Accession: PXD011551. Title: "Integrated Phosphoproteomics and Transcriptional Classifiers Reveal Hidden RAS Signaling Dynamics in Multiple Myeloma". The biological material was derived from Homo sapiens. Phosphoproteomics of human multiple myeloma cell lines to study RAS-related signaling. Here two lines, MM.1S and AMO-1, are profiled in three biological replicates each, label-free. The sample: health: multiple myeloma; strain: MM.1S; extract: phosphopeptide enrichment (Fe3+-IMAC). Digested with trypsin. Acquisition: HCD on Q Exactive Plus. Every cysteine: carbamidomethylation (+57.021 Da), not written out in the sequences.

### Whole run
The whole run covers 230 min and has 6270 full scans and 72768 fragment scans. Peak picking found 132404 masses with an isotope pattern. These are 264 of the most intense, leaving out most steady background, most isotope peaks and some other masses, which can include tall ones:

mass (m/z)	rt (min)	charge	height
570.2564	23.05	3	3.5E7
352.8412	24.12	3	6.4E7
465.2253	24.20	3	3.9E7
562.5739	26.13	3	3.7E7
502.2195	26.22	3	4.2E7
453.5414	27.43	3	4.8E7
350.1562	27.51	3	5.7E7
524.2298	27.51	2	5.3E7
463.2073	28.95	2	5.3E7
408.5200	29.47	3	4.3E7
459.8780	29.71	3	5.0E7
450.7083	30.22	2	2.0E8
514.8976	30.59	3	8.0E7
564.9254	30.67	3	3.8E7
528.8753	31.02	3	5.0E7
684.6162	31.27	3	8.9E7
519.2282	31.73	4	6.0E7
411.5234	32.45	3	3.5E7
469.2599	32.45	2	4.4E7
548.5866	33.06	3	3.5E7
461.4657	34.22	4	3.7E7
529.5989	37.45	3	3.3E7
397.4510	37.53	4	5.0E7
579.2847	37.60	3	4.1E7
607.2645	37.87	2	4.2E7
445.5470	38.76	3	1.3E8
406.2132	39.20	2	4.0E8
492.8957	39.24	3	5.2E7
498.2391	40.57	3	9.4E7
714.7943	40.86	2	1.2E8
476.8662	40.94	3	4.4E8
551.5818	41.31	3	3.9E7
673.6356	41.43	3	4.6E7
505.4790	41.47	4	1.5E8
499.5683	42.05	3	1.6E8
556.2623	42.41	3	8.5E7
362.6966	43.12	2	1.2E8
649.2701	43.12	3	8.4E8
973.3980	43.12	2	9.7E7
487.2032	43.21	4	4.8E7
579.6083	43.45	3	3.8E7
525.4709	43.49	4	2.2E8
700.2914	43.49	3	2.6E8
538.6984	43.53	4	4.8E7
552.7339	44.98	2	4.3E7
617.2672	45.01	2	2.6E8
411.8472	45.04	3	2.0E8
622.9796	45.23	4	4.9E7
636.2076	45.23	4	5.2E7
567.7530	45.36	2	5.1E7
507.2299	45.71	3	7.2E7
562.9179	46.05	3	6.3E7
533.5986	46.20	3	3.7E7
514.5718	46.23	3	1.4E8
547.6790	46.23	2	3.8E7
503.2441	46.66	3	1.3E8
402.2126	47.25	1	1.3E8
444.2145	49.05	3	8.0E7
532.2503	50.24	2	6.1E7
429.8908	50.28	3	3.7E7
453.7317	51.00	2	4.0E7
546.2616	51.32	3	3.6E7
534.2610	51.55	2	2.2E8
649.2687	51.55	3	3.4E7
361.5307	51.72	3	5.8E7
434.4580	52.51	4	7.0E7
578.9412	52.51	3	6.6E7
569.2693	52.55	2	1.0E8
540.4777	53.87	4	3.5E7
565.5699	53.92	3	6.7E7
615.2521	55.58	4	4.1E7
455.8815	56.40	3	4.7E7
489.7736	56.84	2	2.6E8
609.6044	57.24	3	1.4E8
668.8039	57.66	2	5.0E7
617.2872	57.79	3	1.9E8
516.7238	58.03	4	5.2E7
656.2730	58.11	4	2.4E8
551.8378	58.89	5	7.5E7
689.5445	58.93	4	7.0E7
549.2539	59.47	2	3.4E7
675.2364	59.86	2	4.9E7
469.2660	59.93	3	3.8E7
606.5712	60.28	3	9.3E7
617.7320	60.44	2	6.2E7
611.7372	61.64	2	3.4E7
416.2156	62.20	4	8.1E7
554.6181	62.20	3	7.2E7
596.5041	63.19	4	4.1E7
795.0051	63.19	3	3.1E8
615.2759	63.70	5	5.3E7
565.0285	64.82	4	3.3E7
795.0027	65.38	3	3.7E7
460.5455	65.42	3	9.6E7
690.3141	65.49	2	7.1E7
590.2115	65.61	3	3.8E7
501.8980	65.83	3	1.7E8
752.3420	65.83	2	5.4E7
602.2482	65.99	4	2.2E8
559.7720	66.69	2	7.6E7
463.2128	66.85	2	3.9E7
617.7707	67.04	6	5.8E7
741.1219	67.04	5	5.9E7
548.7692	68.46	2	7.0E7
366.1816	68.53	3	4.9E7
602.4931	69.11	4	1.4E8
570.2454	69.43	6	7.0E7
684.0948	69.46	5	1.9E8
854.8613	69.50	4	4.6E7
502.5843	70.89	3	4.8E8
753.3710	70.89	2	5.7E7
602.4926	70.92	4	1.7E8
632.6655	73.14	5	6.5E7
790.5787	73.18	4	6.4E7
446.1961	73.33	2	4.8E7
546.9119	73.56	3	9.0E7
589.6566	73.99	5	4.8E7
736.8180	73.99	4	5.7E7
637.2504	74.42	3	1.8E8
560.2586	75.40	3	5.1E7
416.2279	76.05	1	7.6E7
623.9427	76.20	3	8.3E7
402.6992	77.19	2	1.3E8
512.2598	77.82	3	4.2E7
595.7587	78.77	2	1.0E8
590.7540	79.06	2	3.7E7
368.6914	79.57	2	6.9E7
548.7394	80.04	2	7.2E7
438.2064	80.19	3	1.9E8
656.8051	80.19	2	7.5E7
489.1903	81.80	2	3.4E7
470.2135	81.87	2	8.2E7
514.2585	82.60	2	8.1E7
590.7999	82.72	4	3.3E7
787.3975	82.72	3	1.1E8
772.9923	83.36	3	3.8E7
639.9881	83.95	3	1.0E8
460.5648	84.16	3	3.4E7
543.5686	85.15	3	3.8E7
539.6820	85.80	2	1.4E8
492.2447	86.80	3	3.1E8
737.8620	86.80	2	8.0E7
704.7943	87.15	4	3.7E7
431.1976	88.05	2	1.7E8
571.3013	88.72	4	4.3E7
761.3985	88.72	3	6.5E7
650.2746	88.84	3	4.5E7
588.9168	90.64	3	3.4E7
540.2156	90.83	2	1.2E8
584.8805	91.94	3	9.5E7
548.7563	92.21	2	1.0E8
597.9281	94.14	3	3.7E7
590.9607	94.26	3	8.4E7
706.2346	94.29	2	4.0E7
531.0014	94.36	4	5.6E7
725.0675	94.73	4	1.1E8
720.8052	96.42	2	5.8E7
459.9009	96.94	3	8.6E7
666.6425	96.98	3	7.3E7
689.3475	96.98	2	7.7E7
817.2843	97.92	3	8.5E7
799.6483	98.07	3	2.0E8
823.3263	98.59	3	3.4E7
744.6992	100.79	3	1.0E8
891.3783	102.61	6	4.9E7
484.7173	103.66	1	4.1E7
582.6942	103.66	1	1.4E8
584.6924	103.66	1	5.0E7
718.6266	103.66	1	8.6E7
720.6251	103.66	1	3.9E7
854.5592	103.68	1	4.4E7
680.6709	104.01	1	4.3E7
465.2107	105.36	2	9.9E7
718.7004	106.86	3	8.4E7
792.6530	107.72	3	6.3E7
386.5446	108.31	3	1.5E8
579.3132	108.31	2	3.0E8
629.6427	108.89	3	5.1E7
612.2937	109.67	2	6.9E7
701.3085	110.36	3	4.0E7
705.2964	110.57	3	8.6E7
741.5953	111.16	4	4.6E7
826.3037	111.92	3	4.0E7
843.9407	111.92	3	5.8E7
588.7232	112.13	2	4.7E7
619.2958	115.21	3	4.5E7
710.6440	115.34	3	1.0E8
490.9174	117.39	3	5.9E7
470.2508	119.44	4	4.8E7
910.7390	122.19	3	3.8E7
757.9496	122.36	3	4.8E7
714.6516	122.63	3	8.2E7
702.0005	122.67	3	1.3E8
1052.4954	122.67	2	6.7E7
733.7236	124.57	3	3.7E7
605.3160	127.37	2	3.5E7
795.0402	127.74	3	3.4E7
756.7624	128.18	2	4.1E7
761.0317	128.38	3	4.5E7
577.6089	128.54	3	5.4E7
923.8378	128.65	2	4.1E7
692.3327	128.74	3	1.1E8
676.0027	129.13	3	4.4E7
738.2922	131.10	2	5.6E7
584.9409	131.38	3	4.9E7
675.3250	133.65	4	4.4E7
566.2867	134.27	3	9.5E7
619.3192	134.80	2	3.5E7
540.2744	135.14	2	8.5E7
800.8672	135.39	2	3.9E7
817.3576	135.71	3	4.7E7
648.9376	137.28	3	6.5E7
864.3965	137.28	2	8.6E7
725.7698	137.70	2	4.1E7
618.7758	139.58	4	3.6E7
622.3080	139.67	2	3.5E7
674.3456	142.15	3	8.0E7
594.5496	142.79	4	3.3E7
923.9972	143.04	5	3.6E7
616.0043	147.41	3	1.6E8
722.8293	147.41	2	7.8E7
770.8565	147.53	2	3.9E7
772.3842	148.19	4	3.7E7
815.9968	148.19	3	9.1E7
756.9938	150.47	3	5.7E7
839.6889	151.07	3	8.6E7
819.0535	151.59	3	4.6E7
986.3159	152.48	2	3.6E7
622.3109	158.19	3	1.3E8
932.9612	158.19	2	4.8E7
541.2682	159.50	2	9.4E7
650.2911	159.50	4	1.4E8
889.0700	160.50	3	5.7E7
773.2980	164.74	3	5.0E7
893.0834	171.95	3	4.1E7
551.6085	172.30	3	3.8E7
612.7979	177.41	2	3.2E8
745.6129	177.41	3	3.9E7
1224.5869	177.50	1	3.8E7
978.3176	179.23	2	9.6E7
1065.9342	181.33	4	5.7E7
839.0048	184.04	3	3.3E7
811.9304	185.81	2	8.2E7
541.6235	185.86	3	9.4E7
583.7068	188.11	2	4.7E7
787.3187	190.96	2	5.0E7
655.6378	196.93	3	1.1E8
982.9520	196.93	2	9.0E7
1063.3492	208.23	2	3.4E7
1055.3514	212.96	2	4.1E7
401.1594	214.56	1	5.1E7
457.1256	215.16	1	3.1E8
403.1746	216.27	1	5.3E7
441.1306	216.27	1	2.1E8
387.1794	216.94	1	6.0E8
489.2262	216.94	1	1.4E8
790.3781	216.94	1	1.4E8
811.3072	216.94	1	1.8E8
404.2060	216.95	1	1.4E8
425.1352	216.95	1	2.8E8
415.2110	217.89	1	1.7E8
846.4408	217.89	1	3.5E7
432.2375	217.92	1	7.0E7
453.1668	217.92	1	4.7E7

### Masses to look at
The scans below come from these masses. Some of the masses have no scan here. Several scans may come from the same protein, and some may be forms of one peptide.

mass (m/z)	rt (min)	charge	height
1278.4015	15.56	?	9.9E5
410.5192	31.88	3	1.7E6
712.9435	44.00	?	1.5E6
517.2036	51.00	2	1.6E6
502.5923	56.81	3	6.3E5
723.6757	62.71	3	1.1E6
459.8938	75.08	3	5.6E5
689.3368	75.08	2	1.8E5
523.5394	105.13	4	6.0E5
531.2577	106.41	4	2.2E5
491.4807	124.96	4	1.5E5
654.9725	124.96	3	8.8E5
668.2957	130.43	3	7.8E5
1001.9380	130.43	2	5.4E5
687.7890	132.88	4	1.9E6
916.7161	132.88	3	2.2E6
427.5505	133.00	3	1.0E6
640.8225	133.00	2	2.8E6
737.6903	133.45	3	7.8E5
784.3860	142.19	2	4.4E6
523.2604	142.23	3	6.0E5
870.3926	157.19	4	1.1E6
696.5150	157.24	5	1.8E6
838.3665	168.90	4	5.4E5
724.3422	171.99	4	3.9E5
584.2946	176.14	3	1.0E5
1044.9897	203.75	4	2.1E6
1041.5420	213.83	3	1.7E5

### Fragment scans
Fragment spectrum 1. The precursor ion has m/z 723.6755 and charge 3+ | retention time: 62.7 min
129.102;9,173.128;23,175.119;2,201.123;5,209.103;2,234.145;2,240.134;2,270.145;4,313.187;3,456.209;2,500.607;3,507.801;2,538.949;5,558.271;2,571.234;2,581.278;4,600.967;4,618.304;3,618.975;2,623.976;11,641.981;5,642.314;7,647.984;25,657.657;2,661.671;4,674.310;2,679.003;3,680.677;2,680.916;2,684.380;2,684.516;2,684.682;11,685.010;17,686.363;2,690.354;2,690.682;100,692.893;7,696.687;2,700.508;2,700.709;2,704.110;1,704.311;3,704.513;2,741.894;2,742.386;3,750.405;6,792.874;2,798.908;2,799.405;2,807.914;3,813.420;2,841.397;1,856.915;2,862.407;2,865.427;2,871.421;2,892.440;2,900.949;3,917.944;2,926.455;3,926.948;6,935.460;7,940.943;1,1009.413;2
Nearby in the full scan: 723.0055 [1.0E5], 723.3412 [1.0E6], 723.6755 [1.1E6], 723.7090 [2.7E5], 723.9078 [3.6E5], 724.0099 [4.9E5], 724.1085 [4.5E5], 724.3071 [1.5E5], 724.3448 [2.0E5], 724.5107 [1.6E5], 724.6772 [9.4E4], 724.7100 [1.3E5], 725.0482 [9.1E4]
Proposed peptide: SIS(ph)ADDDLQESSRRPQRK picked at isotope +1 (probable)
Peak assignments:
129.10 → y1-H2O
173.13 → a2
201.12 → b2
270.15 → b3-H3PO4
456.21 → b5-H3PO4
507.80 → y8++
571.23 → b6-H3PO4
600.97 → y15+++
684.38 → y11-NH3++
690.68 → p-H3PO4+++
692.89 → y11++
741.89 → y12-NH3++
750.41 → y12++
798.91 → y13-H2O++
799.41 → y13-NH3++
807.91 → y13++
856.92 → y14-NH3++
865.43 → y14++
892.44 → y15-NH3++
900.95 → y15++
935.46 → y16-H3PO4++

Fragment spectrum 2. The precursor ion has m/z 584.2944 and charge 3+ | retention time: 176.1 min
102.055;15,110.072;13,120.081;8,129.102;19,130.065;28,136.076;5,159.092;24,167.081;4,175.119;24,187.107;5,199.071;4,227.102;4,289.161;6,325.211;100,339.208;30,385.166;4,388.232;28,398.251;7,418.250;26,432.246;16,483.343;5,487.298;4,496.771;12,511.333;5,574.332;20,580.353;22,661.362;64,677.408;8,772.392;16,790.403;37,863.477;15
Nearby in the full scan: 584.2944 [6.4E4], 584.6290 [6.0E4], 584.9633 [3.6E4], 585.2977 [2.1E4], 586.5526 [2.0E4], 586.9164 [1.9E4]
Proposed peptide: RLQLS(ph)PWESSVVNR (secure)
Peak assignments:
102.06 → imm E
159.09 → imm W
175.12 → y1
187.11 → internal SV
289.16 → y2
339.21 → b6-H3PO4++
388.23 → y3
398.25 → b3
432.25 → b7-H3PO4++
483.34 → a4
487.30 → y4
496.77 → b8-H3PO4++
511.33 → b4
574.33 → y5
580.35 → b5-H3PO4
661.36 → y6
677.41 → b6-H3PO4
772.39 → y7-H2O
790.40 → y7

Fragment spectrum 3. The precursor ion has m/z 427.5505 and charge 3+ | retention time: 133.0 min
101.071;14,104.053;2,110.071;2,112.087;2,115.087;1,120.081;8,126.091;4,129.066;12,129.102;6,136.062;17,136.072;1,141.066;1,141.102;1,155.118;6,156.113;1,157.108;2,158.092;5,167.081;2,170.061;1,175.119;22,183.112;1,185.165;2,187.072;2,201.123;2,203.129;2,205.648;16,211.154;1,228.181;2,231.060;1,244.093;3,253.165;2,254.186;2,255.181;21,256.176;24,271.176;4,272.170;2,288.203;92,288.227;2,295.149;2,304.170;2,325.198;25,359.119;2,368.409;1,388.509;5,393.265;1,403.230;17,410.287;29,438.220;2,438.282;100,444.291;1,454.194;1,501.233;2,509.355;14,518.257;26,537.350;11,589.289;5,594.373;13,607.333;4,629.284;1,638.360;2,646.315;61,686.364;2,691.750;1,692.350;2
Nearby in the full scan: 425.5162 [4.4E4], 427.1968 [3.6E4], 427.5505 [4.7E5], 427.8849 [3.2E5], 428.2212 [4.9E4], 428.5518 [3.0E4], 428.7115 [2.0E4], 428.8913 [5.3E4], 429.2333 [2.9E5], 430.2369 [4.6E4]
Proposed peptide: RVS(ph)LVGADDLR (secure)
Peak assignments:
101.07 → internal GA-CO
112.09 → imm R-NH3
120.08 → b2-NH3++
129.07 → internal GA
157.11 → y1-H2O
158.09 → y1-NH3
175.12 → y1
187.07 → internal AD
228.18 → a2
231.06 → internal DD
244.09 → internal GAD
256.18 → b2
271.18 → y2-NH3
288.20 → y2
295.15 → y5++
325.20 → b3-H3PO4
359.12 → internal GADD
403.23 → y3
438.28 → b4-H3PO4
501.23 → y4-NH3
518.26 → y4
537.35 → b5-H3PO4
589.29 → y5
594.37 → b6-H3PO4
629.28 → y6-NH3
646.32 → y6
692.35 → b6

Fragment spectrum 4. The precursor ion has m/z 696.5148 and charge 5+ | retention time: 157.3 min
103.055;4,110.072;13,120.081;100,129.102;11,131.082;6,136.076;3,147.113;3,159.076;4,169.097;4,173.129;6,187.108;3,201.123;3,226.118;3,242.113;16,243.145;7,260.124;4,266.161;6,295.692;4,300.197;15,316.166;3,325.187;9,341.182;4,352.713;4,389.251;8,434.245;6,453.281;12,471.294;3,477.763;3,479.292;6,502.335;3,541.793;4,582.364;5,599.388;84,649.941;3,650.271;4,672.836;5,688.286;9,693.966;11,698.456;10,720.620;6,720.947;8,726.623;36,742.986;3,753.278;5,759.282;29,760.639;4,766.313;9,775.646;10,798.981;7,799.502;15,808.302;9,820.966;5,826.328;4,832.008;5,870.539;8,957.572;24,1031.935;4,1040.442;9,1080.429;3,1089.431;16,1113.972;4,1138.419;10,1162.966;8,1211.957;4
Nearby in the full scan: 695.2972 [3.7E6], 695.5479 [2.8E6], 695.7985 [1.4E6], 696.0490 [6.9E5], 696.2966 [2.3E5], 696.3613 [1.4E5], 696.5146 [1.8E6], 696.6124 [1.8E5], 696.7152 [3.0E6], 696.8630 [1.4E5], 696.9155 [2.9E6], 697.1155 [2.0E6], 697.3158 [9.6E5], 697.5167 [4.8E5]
Proposed peptide: HKKPVNYSQFDHS(ph)DS(ph)DDDFVSATVPLNKK (secure)
Peak assignments:
110.07 → imm H
120.08 → imm F
129.10 → y1-H2O
131.08 → internal SA-CO
136.08 → imm Y
147.11 → y1
159.08 → internal SA
169.10 → internal VS-H2O
173.13 → internal TV-CO
187.11 → internal VS
201.12 → internal TV
242.11 → internal SAT-H2O
243.15 → internal NK
260.12 → internal SAT
266.16 → b2
295.69 → b5++
300.20 → y5++
325.19 → internal PLN
352.71 → b6++
389.25 → y3
434.25 → b7++
453.28 → internal PLNK
477.76 → b8++
479.29 → y9++
502.34 → y4
541.79 → b9++
582.36 → y5-NH3
599.39 → y5
672.84 → b11++
698.46 → y6
720.95 → b17+++
759.28 → b18+++
799.50 → y7
808.30 → b19+++
870.54 → y8
957.57 → y9
1089.43 → b18-H3PO4++
1138.42 → b18++
1162.97 → b19-H3PO4++
1211.96 → b19++

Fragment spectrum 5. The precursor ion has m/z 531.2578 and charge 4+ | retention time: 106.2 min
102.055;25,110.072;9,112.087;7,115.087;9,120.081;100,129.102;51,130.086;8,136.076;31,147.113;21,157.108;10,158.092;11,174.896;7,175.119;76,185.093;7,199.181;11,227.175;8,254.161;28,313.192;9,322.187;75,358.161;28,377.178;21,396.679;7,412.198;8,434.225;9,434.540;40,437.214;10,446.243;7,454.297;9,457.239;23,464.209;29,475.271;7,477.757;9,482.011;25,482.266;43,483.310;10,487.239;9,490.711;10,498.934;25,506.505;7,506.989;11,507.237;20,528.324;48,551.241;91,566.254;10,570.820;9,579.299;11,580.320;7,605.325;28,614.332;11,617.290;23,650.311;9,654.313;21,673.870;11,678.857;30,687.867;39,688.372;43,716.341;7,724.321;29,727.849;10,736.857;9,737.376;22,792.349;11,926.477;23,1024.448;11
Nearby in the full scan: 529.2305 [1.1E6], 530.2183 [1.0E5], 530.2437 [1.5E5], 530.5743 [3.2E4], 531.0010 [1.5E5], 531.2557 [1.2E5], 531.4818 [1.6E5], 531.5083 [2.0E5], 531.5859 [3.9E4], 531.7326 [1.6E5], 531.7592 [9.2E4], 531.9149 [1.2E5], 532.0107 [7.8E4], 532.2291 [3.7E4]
Proposed peptide: RPQRKS(ph)LYESFVSSSDR (probable)
Peak assignments:
102.06 → imm E
112.09 → imm R-NH3
120.08 → imm F
136.08 → imm Y
157.11 → y1-H2O
158.09 → y1-NH3
175.12 → y1
254.16 → b2
377.18 → y3
464.21 → y4
551.24 → y5
570.82 → b9-H3PO4++
614.33 → b10-H3PO4++
650.31 → y6
654.31 → b10-H2O++
687.87 → b11-H3PO4++
688.37 → b11-H3PO4++ isotope
727.85 → b11-H2O++
736.86 → b11++

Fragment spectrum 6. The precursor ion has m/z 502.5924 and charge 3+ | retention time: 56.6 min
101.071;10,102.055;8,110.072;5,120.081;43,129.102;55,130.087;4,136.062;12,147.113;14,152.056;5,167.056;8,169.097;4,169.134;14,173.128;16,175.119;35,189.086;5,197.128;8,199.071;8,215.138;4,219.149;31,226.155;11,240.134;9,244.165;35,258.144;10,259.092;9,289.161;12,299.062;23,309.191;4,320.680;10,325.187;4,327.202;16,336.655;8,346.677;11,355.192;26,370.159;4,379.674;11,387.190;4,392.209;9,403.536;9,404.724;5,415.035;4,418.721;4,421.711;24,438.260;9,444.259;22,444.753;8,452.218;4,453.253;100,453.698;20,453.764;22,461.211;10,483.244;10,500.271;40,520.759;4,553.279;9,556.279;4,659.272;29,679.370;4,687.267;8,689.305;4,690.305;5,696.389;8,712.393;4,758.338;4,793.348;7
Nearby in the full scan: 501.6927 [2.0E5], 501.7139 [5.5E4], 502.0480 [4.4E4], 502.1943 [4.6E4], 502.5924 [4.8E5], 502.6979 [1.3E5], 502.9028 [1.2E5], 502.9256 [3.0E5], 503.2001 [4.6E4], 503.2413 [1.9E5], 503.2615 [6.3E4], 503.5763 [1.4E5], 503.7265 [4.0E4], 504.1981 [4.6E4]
Proposed peptide: KEEIPVQEKT(ph)PK (secure)
Peak assignments:
101.07 → imm Q
102.06 → imm E
129.10 → y1-H2O
130.09 → y1-NH3
147.11 → y1
226.16 → y2-H2O
240.13 → b2-H2O
244.17 → y2
258.14 → b2
325.19 → internal PVQ
327.20 → y3-H3PO4
370.16 → b3-NH3
387.19 → b3
483.24 → b4-NH3
500.27 → b4
553.28 → y4
679.37 → b6-NH3
696.39 → b6
712.39 → y6-H3PO4
793.35 → y6-NH3

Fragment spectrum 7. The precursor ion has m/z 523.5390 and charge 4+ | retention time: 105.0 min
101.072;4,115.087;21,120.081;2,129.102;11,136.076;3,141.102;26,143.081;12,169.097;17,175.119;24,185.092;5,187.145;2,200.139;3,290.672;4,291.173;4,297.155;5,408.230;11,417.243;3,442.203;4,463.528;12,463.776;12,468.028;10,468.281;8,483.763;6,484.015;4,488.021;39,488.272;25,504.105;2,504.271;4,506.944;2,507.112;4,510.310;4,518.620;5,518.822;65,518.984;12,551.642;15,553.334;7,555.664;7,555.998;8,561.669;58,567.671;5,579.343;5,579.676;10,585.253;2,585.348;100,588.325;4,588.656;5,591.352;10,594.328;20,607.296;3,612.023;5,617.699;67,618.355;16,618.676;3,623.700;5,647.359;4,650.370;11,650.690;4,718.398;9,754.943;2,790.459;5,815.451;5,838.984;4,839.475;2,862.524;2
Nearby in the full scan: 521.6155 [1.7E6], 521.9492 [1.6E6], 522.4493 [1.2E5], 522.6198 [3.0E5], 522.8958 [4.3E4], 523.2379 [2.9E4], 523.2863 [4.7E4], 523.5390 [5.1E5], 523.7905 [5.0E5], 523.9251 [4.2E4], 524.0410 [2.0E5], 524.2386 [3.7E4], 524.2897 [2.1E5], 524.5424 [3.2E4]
Proposed peptide: AAPAQVRPPS(ph)PGNIRPVKR (probable)
Peak assignments:
101.07 → imm Q
115.09 → a2
143.08 → b2
175.12 → y1
297.16 → internal PAQ
488.02 → y17++++
488.27 → y17++++ isotope
510.31 → y9-NH3++
518.62 → y13+++
518.82 → y9++
551.64 → y14+++
553.33 → y10-H3PO4++
594.33 → y15+++

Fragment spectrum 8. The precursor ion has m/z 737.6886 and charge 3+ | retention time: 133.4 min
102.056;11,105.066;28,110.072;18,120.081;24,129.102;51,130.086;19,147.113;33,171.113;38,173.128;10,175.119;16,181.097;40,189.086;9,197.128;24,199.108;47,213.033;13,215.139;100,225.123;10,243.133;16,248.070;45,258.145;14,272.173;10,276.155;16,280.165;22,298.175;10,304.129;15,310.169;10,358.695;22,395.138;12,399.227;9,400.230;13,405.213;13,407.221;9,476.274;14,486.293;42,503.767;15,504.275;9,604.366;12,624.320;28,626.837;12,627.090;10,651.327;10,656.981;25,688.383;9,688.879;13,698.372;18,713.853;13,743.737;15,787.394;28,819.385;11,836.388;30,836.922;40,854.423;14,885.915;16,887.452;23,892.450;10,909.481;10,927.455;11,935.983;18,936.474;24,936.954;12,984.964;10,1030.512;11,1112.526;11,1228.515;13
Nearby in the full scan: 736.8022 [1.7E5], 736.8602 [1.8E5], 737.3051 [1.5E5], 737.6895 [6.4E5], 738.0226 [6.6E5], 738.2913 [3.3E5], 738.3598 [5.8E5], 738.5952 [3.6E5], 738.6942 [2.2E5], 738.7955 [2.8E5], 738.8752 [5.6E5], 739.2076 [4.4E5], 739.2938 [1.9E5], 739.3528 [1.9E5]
Proposed peptide: ELPTVTTNVQNS(ph)QDKSIEK (probable)
Peak assignments:
102.06 → a1
129.10 → y1-H2O
130.09 → y1-NH3
147.11 → y1
215.14 → a2
225.12 → b2-H2O
243.13 → b2
258.15 → y2-H2O
276.16 → y2
280.17 → internal PTV-H2O
298.18 → internal PTV
476.27 → y4
604.37 → y5
656.98 → y17+++
787.39 → y14-H3PO4++
836.39 → y14++
836.92 → y15-H3PO4++
885.92 → y15++
887.45 → y16-H3PO4++
935.98 → y17-H3PO4++
984.96 → y17++
1030.51 → y9-H3PO4

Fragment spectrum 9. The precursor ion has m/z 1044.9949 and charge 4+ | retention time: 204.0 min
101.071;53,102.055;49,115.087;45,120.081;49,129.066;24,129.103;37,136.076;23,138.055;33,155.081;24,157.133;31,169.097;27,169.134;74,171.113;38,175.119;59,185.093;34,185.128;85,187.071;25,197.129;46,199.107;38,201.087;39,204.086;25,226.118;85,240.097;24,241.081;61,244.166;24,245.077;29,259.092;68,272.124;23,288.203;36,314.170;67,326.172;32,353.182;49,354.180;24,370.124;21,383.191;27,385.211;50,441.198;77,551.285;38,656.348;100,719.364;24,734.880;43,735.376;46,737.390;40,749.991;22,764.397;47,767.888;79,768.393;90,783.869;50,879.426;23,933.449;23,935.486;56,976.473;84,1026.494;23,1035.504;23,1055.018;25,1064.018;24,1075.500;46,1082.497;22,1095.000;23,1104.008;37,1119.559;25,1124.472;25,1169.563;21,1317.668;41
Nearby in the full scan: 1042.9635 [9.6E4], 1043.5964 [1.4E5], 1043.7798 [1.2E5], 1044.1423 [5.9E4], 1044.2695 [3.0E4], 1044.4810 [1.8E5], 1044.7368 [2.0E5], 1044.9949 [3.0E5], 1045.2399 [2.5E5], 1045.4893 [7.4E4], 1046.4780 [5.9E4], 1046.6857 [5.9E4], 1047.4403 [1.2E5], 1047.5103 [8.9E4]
Proposed peptide: LAEAPSPAPTPSPTPVEDLGPQTSTS(ph)PGRLS(ph)PDFAEELR picked at isotope +2 (uncertain); LAEAPSPAPTPSPTPVEDLGPQTS(ph)TSPGRLS(ph)PDFAEELR picked at isotope +2 (outside chance); LAEAPSPAPTPSPTPVEDLGPQT(ph)STSPGRLS(ph)PDFAEELR picked at isotope +2 (outside chance); LAEAPSPAPTPSPTPVEDLGPQTST(ph)SPGRLS(ph)PDFAEELR picked at isotope +2 (outside chance)
Peak assignments (best match):
101.07 → imm Q
102.06 → imm E
120.08 → imm F
157.13 → a2
175.12 → y1
185.13 → b2
272.12 → internal AEA
288.20 → y2
314.17 → b3
326.17 → internal PVE
353.18 → internal APSP
383.19 → internal PTPS
385.21 → b4
441.20 → internal PVED
551.29 → b6-H2O
719.36 → b8-H2O
734.88 → y13-H3PO4++
735.38 → y13-H3PO4++ isotope
737.39 → b8
749.99 → y19+++
764.40 → y6
783.87 → y13++
879.43 → y7
935.49 → b10
976.47 → y8
1075.50 → y19-H3PO4++
1104.01 → y20-H3PO4++
1119.56 → b12
1124.47 → y19++
1317.67 → b14

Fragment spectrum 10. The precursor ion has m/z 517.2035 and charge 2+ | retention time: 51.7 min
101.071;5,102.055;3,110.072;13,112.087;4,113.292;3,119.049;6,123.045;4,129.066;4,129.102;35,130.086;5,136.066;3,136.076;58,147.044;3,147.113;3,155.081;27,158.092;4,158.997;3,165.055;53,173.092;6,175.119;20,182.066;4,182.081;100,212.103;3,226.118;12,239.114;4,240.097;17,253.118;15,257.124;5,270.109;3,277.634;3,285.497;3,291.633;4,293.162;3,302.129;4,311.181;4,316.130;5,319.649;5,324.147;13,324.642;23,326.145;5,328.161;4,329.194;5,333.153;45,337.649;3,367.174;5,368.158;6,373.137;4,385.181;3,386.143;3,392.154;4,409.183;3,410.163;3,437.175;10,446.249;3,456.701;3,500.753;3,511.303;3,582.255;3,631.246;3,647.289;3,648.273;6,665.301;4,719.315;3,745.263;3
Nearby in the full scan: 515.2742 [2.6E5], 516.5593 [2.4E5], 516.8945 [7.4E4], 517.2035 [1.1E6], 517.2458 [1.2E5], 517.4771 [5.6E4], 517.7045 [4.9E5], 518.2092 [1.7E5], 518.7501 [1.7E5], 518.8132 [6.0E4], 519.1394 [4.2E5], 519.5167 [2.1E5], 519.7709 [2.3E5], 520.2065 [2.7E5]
Proposed peptide: QQQS(ph)QTAY (favoured); QQQSQT(ph)AY (outside chance)
Peak assignments (best match):
101.07 → a1
136.08 → imm Y
182.08 → y1
239.11 → b2-H2O
240.10 → b2-NH3
253.12 → y2
257.12 → b2
367.17 → b3-H2O
368.16 → b3-NH3
385.18 → b3
582.26 → b5-H3PO4

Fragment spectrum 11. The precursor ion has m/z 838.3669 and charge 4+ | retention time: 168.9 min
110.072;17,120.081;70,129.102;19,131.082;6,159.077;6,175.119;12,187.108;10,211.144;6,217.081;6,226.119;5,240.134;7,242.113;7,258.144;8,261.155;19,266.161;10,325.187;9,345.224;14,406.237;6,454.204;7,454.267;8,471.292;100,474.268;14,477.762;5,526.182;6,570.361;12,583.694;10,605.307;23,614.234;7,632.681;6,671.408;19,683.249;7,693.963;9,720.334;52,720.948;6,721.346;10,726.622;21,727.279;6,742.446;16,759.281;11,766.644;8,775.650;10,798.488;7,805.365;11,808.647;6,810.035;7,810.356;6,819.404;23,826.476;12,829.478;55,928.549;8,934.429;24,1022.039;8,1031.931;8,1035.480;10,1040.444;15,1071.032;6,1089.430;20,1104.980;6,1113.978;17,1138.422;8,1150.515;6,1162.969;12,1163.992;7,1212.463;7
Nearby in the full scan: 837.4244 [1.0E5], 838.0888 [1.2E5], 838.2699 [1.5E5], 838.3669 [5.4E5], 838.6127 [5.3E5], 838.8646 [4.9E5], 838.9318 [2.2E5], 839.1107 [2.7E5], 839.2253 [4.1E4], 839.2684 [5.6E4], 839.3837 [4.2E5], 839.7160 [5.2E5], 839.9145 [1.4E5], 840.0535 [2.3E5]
Proposed peptide: HKKPVNYSQFDHS(ph)DS(ph)DDDFVSATVPLNK (uncertain); HKKPVNY(ph)S(ph)QFDHSDSDDDFVSATVPLNK (outside chance); HKKPVNYS(ph)QFDHS(ph)DSDDDFVSATVPLNK (outside chance); HKKPVNYS(ph)QFDHSDS(ph)DDDFVSATVPLNK (outside chance)
Peak assignments (best match):
110.07 → imm H
120.08 → imm F
129.10 → y1-H2O
131.08 → y2++
159.08 → internal SA
187.11 → internal VS
211.14 → internal PL
240.13 → internal VSA-H2O
258.14 → internal VSA
261.16 → y2
266.16 → b2
325.19 → internal PLN
406.24 → y8-H2O++
454.27 → y4-NH3
471.29 → y4
477.76 → b8++
570.36 → y5
671.41 → y6
742.45 → y7
759.28 → b18+++
829.48 → y8
928.55 → y9
1089.43 → b18-H3PO4++
1138.42 → b18++
1162.97 → b19-H3PO4++

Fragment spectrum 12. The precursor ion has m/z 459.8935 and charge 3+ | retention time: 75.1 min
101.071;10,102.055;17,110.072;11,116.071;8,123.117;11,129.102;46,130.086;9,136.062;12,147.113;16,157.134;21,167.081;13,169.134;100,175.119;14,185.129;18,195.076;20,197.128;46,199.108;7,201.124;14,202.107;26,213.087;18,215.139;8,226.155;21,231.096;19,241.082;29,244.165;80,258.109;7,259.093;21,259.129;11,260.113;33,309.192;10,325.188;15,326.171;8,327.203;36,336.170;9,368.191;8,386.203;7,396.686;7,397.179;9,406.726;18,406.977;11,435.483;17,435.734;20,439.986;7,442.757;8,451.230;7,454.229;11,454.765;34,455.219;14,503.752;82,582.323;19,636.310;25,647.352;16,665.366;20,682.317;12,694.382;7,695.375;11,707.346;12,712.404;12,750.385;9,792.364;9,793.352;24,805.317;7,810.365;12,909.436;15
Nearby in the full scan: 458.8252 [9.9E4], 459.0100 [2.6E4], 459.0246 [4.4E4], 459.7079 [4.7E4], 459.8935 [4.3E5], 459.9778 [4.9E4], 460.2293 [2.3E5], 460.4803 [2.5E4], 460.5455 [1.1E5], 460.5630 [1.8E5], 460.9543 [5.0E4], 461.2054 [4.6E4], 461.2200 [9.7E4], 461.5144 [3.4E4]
Against scan 6, the neutral mass is about 128.10 Da lighter. The peaks in common include scan 6's y1 and y2. Moved by the same mass: that scan's b3 to 259.09 (b2 here).
Proposed peptide: EEIPVQEKT(ph)PK (secure)
Peak assignments:
101.07 → imm Q
102.06 → a1
129.10 → y1-H2O
130.09 → y1-NH3
147.11 → y1
226.16 → y2-H2O
231.10 → a2
241.08 → b2-H2O
244.17 → y2
259.09 → b2
325.19 → internal PVQ
327.20 → y3-H3PO4
336.17 → y8+++
368.19 → internal QEK-H2O
386.20 → internal QEK
396.69 → y6-H2O++
397.18 → y6-NH3++
454.23 → internal PVQE
454.77 → y8-H3PO4++
503.75 → y8++
582.32 → internal PVQEK
682.32 → y5
712.40 → y6-H3PO4
792.36 → y6-H2O
793.35 → y6-NH3
909.44 → y7

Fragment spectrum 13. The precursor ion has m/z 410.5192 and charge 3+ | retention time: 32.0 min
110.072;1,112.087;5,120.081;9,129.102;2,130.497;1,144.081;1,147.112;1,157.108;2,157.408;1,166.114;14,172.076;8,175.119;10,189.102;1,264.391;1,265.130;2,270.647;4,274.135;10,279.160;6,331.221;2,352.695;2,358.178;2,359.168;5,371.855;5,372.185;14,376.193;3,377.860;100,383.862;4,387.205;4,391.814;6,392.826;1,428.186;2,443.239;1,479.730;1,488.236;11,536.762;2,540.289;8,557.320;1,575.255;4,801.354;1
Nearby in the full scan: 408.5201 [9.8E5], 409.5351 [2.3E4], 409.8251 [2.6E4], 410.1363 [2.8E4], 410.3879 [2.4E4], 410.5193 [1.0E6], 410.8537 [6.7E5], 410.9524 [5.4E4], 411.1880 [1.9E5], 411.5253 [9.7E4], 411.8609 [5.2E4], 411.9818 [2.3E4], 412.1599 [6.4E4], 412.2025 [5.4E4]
Proposed peptide: RSDS(ph)FPERR (secure)
Peak assignments:
112.09 → imm R-NH3
120.08 → imm F
157.11 → y1-H2O
166.11 → y2++
175.12 → y1
270.65 → y4-NH3++
279.16 → y4++
331.22 → y2
352.70 → y5++
359.17 → b3
377.86 → p-H3PO4+++
387.21 → y6-H3PO4++
428.19 → b4-H3PO4
443.24 → y3-NH3
488.24 → y8-H3PO4++
540.29 → y4-NH3
557.32 → y4
575.26 → b5-H3PO4
801.35 → b7-H3PO4

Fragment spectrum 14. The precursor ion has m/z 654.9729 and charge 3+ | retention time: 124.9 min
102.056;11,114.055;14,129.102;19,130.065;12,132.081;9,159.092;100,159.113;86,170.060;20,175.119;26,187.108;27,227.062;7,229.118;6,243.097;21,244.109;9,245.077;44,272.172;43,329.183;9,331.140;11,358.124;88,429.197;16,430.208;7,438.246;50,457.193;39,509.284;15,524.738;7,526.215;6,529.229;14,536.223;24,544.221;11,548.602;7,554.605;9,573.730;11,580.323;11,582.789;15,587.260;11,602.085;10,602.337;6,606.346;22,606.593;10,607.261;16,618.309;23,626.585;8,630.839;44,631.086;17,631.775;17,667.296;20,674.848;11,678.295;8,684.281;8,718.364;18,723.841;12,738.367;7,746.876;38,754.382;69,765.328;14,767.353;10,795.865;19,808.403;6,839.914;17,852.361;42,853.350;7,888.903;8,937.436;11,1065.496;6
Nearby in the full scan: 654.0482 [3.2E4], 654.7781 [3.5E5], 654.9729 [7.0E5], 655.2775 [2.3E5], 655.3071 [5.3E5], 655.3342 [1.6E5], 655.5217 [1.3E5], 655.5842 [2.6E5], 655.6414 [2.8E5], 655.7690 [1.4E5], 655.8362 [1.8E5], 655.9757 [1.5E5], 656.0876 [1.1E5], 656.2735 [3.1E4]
Proposed peptide: SVWGSLAVQNS(ph)PKGCHR (secure)
Peak assignments:
159.09 → imm W
159.11 → a2
175.12 → y1
187.11 → b2
244.11 → internal WG
329.18 → internal GSLA
331.14 → internal WGS
430.21 → b4
529.23 → y4
573.73 → y9-NH3++
582.79 → y10-H3PO4++
618.31 → y11-H3PO4++
631.78 → y10++
667.30 → y11++
674.85 → y12-H3PO4++
718.36 → y13-H3PO4++
723.84 → y12++
746.88 → y14-H3PO4++
754.38 → y6
767.35 → y13++
795.87 → y14++
839.91 → y15-H3PO4++
888.90 → y15++
937.44 → y8-H3PO4
1065.50 → y9-H3PO4

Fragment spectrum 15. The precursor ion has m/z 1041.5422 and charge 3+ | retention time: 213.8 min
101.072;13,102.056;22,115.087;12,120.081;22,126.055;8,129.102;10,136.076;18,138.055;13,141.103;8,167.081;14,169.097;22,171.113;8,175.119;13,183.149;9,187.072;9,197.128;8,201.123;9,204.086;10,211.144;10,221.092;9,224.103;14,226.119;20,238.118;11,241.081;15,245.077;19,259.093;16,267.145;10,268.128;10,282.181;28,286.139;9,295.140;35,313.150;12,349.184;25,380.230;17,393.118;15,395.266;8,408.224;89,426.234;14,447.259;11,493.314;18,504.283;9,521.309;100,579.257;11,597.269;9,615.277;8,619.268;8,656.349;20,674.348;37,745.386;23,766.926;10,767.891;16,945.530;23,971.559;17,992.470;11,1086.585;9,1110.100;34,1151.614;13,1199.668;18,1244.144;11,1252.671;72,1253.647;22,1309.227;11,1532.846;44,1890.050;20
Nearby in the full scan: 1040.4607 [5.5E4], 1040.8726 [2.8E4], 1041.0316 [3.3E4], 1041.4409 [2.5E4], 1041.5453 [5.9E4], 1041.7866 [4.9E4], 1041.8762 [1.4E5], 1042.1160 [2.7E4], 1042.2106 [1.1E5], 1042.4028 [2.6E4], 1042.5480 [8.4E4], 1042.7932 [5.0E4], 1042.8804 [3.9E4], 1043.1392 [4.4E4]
Proposed peptide: GS(ph)PALLPSTPTMPLFPHVLDLLAPLDSSR (probable); GSPALLPST(ph)PTMPLFPHVLDLLAPLDSSR (outside chance)
Peak assignments (best match):
120.08 → imm F
141.10 → internal PA-CO
169.10 → internal PA
175.12 → y1
183.15 → internal LP-CO
211.14 → internal LP
224.10 → b3-H3PO4
268.13 → internal PST-H2O
282.18 → internal PAL
286.14 → internal PST
295.14 → b4-H3PO4
349.18 → y3
393.12 → b4
395.27 → internal PALL
408.22 → b5-H3PO4
521.31 → b6-H3PO4
674.35 → y6
745.39 → y7
766.93 → y14++
945.53 → y17++
971.56 → y9
1086.59 → y10
1110.10 → y20++
1151.61 → y21-H2O++
1199.67 → y11
1244.14 → y23-NH3++
1252.67 → y23++
1532.85 → y14
1890.05 → y17

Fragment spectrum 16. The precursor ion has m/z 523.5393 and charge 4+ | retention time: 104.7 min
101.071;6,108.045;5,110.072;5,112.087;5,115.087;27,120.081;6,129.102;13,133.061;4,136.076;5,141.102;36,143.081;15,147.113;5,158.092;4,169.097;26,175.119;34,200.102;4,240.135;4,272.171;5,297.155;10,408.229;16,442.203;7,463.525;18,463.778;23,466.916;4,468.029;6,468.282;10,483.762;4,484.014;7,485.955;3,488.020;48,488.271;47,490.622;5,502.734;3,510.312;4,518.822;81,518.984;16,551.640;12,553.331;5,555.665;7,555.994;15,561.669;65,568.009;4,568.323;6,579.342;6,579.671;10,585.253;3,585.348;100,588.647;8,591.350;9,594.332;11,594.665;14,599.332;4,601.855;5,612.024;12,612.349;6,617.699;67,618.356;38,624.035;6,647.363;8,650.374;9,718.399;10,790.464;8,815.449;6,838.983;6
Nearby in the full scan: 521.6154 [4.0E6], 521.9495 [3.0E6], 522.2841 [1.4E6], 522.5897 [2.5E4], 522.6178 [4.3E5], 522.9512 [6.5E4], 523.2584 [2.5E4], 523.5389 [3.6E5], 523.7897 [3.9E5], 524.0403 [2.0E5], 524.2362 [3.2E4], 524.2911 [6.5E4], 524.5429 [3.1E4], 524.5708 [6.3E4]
Same precursor as scan 7 and at about the same time. Recurring here: that scan's b2, y1, y9++, y14+++, y15+++ and y17++++.
Proposed peptide: AAPAQVRPPS(ph)PGNIRPVKR (secure)
Peak assignments:
101.07 → imm Q
112.09 → imm R-NH3
115.09 → a2
143.08 → b2
158.09 → y1-NH3
175.12 → y1
240.14 → b3
297.16 → internal PAQ
488.02 → y17++++
488.27 → y17++++ isotope
510.31 → y9-NH3++
518.82 → y9++
551.64 → y14+++
553.33 → y10-H3PO4++
594.33 → y15+++
594.67 → y15+++ isotope
601.86 → y11-H3PO4++

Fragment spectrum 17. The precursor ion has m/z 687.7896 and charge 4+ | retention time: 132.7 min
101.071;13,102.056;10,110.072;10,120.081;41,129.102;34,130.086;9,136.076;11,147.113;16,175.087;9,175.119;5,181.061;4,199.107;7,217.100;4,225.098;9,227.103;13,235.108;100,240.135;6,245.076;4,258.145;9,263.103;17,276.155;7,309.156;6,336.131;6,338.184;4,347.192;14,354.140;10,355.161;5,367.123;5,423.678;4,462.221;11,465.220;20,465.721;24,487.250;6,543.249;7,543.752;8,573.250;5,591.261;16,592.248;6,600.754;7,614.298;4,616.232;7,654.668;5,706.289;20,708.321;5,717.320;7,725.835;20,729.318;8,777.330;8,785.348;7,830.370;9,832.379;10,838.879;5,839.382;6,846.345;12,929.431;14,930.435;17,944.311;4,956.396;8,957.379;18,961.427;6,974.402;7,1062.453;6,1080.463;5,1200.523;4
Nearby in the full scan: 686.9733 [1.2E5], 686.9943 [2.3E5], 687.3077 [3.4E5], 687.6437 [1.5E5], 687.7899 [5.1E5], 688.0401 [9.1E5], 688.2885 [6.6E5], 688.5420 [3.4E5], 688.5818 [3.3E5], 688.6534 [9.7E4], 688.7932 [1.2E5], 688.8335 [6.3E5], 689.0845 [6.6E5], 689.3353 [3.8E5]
Proposed peptide: DFESHITSYKQNPEQS(ph)ADEDAEK (secure)
Peak assignments:
101.07 → imm Q
102.06 → imm E
110.07 → imm H
120.08 → imm F
129.10 → y1-H2O
130.09 → y1-NH3
136.08 → imm Y
147.11 → y1
199.11 → internal PE-CO
225.10 → internal SH
227.10 → internal PE
235.11 → a2
245.08 → internal DE
258.15 → y2-H2O
263.10 → b2
276.16 → y2
336.13 → internal ESH-H2O
338.18 → internal SHI
347.19 → y3
354.14 → internal ESH
355.16 → internal PEQ
423.68 → y8-H3PO4++
462.22 → y4
573.25 → y5-H2O
591.26 → y5
600.75 → y11-H3PO4++
616.23 → b5
706.29 → y6
717.32 → b12-NH3++
725.84 → b12++
729.32 → b6
777.33 → y7
830.37 → b7
838.88 → b14++
839.38 → b14++ isotope
846.35 → y8-H3PO4
944.31 → y8
961.43 → y17-H3PO4++
974.40 → y9-H3PO4
1062.45 → b9-H2O
1080.46 → b9

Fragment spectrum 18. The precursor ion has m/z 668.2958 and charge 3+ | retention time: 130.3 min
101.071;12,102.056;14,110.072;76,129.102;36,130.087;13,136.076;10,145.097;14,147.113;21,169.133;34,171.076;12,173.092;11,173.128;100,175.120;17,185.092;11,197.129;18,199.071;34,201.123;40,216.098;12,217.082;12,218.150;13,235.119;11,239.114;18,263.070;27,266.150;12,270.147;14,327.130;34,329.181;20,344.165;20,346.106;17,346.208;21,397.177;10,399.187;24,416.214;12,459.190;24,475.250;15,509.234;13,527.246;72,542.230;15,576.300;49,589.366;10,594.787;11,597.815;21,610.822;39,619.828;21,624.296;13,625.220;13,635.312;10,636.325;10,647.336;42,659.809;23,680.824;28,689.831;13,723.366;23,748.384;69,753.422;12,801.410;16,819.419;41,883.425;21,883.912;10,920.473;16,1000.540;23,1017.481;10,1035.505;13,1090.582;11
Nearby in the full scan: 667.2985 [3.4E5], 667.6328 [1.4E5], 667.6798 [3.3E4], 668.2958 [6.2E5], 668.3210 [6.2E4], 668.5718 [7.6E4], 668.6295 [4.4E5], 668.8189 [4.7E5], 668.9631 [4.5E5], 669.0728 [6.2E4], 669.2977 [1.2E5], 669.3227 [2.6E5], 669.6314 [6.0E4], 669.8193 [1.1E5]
Proposed peptide: SLS(ph)EQPVM(ox)DTATATEQAK (probable); S(ph)LSEQPVM(ox)DTATATEQAK (outside chance)
Peak assignments (best match):
101.07 → imm Q
102.06 → imm E
129.10 → y1-H2O
130.09 → y1-NH3
145.10 → internal TA-CO
147.11 → y1
169.13 → internal PV-CO
173.09 → internal TA
173.13 → a2
197.13 → internal PV
199.07 → internal DT-H2O
201.12 → b2
217.08 → internal DT
218.15 → y2
263.07 → internal M(ox)D
270.15 → b3-H3PO4
329.18 → y3-NH3
344.17 → internal PVM(ox)
346.21 → y3
399.19 → b4-H3PO4
459.19 → internal PVM(ox)D
475.25 → y4
527.25 → b5-H3PO4
576.30 → y5
624.30 → b6-H3PO4
625.22 → b5
647.34 → y6
680.82 → y13-H2O++
689.83 → y13++
723.37 → b7-H3PO4
748.38 → y7
801.41 → y8-H2O
819.42 → y8
920.47 → y9
1017.48 → y10-H2O
1035.51 → y10

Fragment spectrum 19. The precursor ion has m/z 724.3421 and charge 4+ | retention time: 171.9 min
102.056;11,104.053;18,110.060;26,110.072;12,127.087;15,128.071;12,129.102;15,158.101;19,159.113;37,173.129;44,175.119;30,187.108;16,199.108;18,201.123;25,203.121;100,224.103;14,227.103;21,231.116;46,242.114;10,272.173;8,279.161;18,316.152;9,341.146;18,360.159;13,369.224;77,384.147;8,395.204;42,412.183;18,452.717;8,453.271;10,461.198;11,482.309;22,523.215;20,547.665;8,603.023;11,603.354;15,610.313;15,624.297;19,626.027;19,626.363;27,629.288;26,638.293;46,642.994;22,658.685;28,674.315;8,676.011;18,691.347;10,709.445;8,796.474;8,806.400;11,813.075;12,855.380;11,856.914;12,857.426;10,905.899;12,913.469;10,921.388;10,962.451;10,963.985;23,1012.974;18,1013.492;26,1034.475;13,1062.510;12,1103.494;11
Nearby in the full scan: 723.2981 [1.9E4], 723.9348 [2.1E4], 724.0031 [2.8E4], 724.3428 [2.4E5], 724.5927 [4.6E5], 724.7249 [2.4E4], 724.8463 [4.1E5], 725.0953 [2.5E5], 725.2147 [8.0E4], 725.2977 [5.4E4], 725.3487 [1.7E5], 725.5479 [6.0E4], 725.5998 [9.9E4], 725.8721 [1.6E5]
Proposed peptide: MVEPENAVTITPLRPEDDYS(ph)PRER (secure)
Peak assignments:
102.06 → imm E
104.05 → imm M
175.12 → y1
203.12 → a2
231.12 → b2
279.16 → y4++
341.15 → internal PEN
360.16 → b3
395.20 → y6-H3PO4++
412.18 → internal PENA
452.72 → y7-H3PO4++
806.40 → y13-H3PO4++
855.38 → y13++
856.91 → y14-H3PO4++
913.47 → y15-H3PO4++
962.45 → y15++
963.99 → y16-H3PO4++
1012.97 → y16++
1062.51 → y17++

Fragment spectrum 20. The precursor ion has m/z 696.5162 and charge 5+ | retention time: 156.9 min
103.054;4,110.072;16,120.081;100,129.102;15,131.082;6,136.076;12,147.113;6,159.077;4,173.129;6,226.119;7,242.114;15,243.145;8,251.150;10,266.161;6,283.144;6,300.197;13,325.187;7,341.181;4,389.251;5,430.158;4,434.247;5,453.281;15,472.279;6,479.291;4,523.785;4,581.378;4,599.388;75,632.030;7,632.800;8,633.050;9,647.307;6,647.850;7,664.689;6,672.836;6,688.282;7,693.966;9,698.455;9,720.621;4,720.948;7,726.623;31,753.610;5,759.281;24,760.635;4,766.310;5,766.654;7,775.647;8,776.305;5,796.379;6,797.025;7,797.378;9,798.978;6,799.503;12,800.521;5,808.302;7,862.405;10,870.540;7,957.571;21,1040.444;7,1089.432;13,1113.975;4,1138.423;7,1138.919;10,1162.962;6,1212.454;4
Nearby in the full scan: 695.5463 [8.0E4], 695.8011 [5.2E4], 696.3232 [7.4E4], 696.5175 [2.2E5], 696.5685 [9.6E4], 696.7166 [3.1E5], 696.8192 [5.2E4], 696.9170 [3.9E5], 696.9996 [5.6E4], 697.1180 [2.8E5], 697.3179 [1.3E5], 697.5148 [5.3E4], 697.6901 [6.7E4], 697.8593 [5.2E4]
The same precursor as scan 4 and at about the same time. Shared peaks include scan 4's y3, y5, y5++, y6, y7, y8, y9 and y9++.
Proposed peptide: HKKPVNYSQFDHS(ph)DS(ph)DDDFVSATVPLNKK (uncertain); HKKPVNYS(ph)QFDHS(ph)DSDDDFVSATVPLNKK (outside chance); HKKPVNYS(ph)QFDHSDS(ph)DDDFVSATVPLNKK (outside chance)
Peak assignments (best match):
110.07 → imm H
120.08 → imm F
129.10 → y1-H2O
131.08 → internal SA-CO
136.08 → imm Y
147.11 → y1
159.08 → internal SA
243.15 → internal NK
266.16 → b2
300.20 → y5++
325.19 → internal PLN
389.25 → y3
434.25 → b7++
453.28 → internal PLNK
479.29 → y9++
599.39 → y5
672.84 → b11++
698.46 → y6
720.95 → b17+++
759.28 → b18+++
799.50 → y7
808.30 → b19+++
870.54 → y8
957.57 → y9
1089.43 → b18-H3PO4++
1138.42 → b18++
1138.92 → b18++ isotope
1162.96 → b19-H3PO4++

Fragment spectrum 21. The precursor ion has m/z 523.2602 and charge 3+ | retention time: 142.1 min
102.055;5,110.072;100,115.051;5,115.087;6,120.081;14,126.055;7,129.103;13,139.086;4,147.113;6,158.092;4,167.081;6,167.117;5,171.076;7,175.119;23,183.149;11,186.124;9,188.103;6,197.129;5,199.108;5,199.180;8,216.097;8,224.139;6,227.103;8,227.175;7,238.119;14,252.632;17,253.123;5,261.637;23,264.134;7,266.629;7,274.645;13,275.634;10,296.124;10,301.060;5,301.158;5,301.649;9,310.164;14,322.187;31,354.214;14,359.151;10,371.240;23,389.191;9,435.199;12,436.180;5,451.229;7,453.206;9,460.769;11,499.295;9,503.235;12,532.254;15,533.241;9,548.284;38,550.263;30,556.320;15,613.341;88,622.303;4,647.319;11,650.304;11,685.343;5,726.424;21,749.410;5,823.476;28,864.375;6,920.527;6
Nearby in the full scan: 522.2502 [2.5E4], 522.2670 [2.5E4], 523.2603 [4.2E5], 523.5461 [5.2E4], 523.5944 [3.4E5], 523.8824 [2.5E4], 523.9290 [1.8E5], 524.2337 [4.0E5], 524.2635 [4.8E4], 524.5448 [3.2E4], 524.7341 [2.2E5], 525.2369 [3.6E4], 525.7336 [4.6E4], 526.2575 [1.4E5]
Proposed peptide: QSPAS(ph)PPPLGGGAPVR (secure)
Peak assignments:
158.09 → y1-NH3
175.12 → y1
186.12 → y3++
188.10 → a2
216.10 → b2
296.12 → b3-NH3
354.21 → y3-NH3
371.24 → y3
453.21 → b5-H3PO4
460.77 → y10++
499.30 → y5
550.26 → b6-H3PO4
556.32 → y6
613.34 → y7
647.32 → b7-H3PO4
726.42 → y8
823.48 → y9
920.53 → y10

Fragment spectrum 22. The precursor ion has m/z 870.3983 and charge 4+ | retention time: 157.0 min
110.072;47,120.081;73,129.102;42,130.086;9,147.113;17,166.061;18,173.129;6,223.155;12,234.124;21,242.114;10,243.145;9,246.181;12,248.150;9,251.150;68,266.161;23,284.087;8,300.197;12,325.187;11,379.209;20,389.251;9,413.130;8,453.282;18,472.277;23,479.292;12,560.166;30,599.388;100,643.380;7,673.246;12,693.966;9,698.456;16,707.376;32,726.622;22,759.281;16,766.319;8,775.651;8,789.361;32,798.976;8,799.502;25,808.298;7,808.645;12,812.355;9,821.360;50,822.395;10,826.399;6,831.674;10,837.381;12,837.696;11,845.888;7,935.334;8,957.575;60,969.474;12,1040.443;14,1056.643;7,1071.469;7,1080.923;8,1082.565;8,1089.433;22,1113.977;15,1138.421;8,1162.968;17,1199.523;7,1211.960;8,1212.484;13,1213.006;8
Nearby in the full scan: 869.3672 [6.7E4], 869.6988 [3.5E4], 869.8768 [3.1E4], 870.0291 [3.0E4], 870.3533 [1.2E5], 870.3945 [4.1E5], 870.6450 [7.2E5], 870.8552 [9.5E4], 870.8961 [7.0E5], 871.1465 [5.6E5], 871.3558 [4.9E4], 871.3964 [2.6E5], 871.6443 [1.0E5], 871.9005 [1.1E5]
Proposed peptide: HKKPVNYSQFDHS(ph)DS(ph)DDDFVSATVPLNKK (outside chance); HKKPVNYS(ph)QFDHS(ph)DSDDDFVSATVPLNKK (outside chance); HKKPVNY(ph)S(ph)QFDHSDSDDDFVSATVPLNKK (outside chance); HKKPVNYS(ph)QFDHSDS(ph)DDDFVSATVPLNKK (outside chance)
Peak assignments (best match):
110.07 → imm H
120.08 → imm F
129.10 → y1-H2O
130.09 → y1-NH3
147.11 → y1
243.15 → internal NK
248.15 → b2-H2O
266.16 → b2
300.20 → y5++
325.19 → internal PLN
389.25 → y3
453.28 → internal PLNK
479.29 → y9++
599.39 → y5
698.46 → y6
759.28 → b18+++
799.50 → y7
808.30 → b19+++
845.89 → p-H3PO4++++
957.58 → y9
1056.64 → y10
1082.57 → b9
1089.43 → b18-H3PO4++
1138.42 → b18++
1162.97 → b19-H3PO4++
1211.96 → b19++

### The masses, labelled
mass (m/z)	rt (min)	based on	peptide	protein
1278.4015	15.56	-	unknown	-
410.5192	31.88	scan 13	RSDS(ph)FPERR	NELFE
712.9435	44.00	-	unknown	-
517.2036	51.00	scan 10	QQQS(ph)QTAY (site uncertain)	EIF3CL (or a close relative)
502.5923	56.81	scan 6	KEEIPVQEKT(ph)PK	RAD51AP1
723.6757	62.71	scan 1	SIS(ph)ADDDLQESSRRPQRK picked at isotope +1	NELFE
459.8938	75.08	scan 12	EEIPVQEKT(ph)PK	RAD51AP1
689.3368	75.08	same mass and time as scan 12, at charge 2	EEIPVQEKT(ph)PK	RAD51AP1
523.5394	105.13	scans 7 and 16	AAPAQVRPPS(ph)PGNIRPVKR	MAP7
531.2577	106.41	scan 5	RPQRKS(ph)LYESFVSSSDR	NELFE
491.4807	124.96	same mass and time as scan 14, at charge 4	SVWGSLAVQNS(ph)PKGCHR	NELFE
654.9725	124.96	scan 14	SVWGSLAVQNS(ph)PKGCHR	NELFE
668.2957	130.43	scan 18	SLS(ph)EQPVM(ox)DTATATEQAK (site uncertain)	NELFE
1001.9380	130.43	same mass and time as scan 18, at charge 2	SLS(ph)EQPVM(ox)DTATATEQAK (site uncertain)	NELFE
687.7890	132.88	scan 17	DFESHITSYKQNPEQS(ph)ADEDAEK	EIF3CL (or a close relative)
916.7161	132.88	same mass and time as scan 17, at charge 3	DFESHITSYKQNPEQS(ph)ADEDAEK	EIF3CL (or a close relative)
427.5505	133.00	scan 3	RVS(ph)LVGADDLR	SCRIB
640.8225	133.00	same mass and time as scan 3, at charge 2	RVS(ph)LVGADDLR	SCRIB
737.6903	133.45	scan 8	ELPTVTTNVQNS(ph)QDKSIEK	RAD51AP1
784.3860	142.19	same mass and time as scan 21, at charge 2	QSPAS(ph)PPPLGGGAPVR	SCRIB
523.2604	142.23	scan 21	QSPAS(ph)PPPLGGGAPVR	SCRIB
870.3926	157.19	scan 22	HKKPVNYSQFDHS(ph)DS(ph)DDDFVSATVPLNKK (only a guess)	RAD51AP1, if the peptide is right
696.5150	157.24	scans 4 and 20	HKKPVNYSQFDHS(ph)DS(ph)DDDFVSATVPLNKK	RAD51AP1
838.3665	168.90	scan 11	HKKPVNYSQFDHS(ph)DS(ph)DDDFVSATVPLNK (only a guess)	RAD51AP1, if the peptide is right
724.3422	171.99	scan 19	MVEPENAVTITPLRPEDDYS(ph)PRER	SCRIB
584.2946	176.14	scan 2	RLQLS(ph)PWESSVVNR	MAP7
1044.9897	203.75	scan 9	LAEAPSPAPTPSPTPVEDLGPQTSTS(ph)PGRLS(ph)PDFAEELR picked at isotope +2 (site uncertain)	a variant or close relative of SCRIB
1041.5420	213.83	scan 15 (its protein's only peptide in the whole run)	GS(ph)PALLPSTPTMPLFPHVLDLLAPLDSSR (site uncertain)	ZC3H7B (rests on one peptide)

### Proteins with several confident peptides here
- Scans 1, 5, 13, 14 and 18: 5 peptides of Negative elongation factor E (NELFE, P18615). These scans cover residues 49-66, 113-142, 248-256 and 343-359 of its 380 residues.
- Scans 2, 7 and 16: 2 peptides of Ensconsin (MAP7, Q14244). These scans cover residues 215-228 and 356-374 of its 749 residues.
- Scans 3, 9, 19 and 21: 4 peptides of Protein scribble homolog (SCRIB, Q14160) or of its close relatives.
- Scans 4, 6, 8 and 12: 4 peptides of RAD51-associated protein 1 (RAD51AP1, Q96B01). These scans cover residues 7-35, 57-68 and 109-127 of its 352 residues. Scans 11, 20 and 22 may belong here too.
- Scans 10 and 17: 2 peptides of Eukaryotic translation initiation factor 3 subunit C-like protein (EIF3CL, B5ME19). These scans cover residues 151-173 and 907-914 of its 914 residues. Each could also come from a close relative.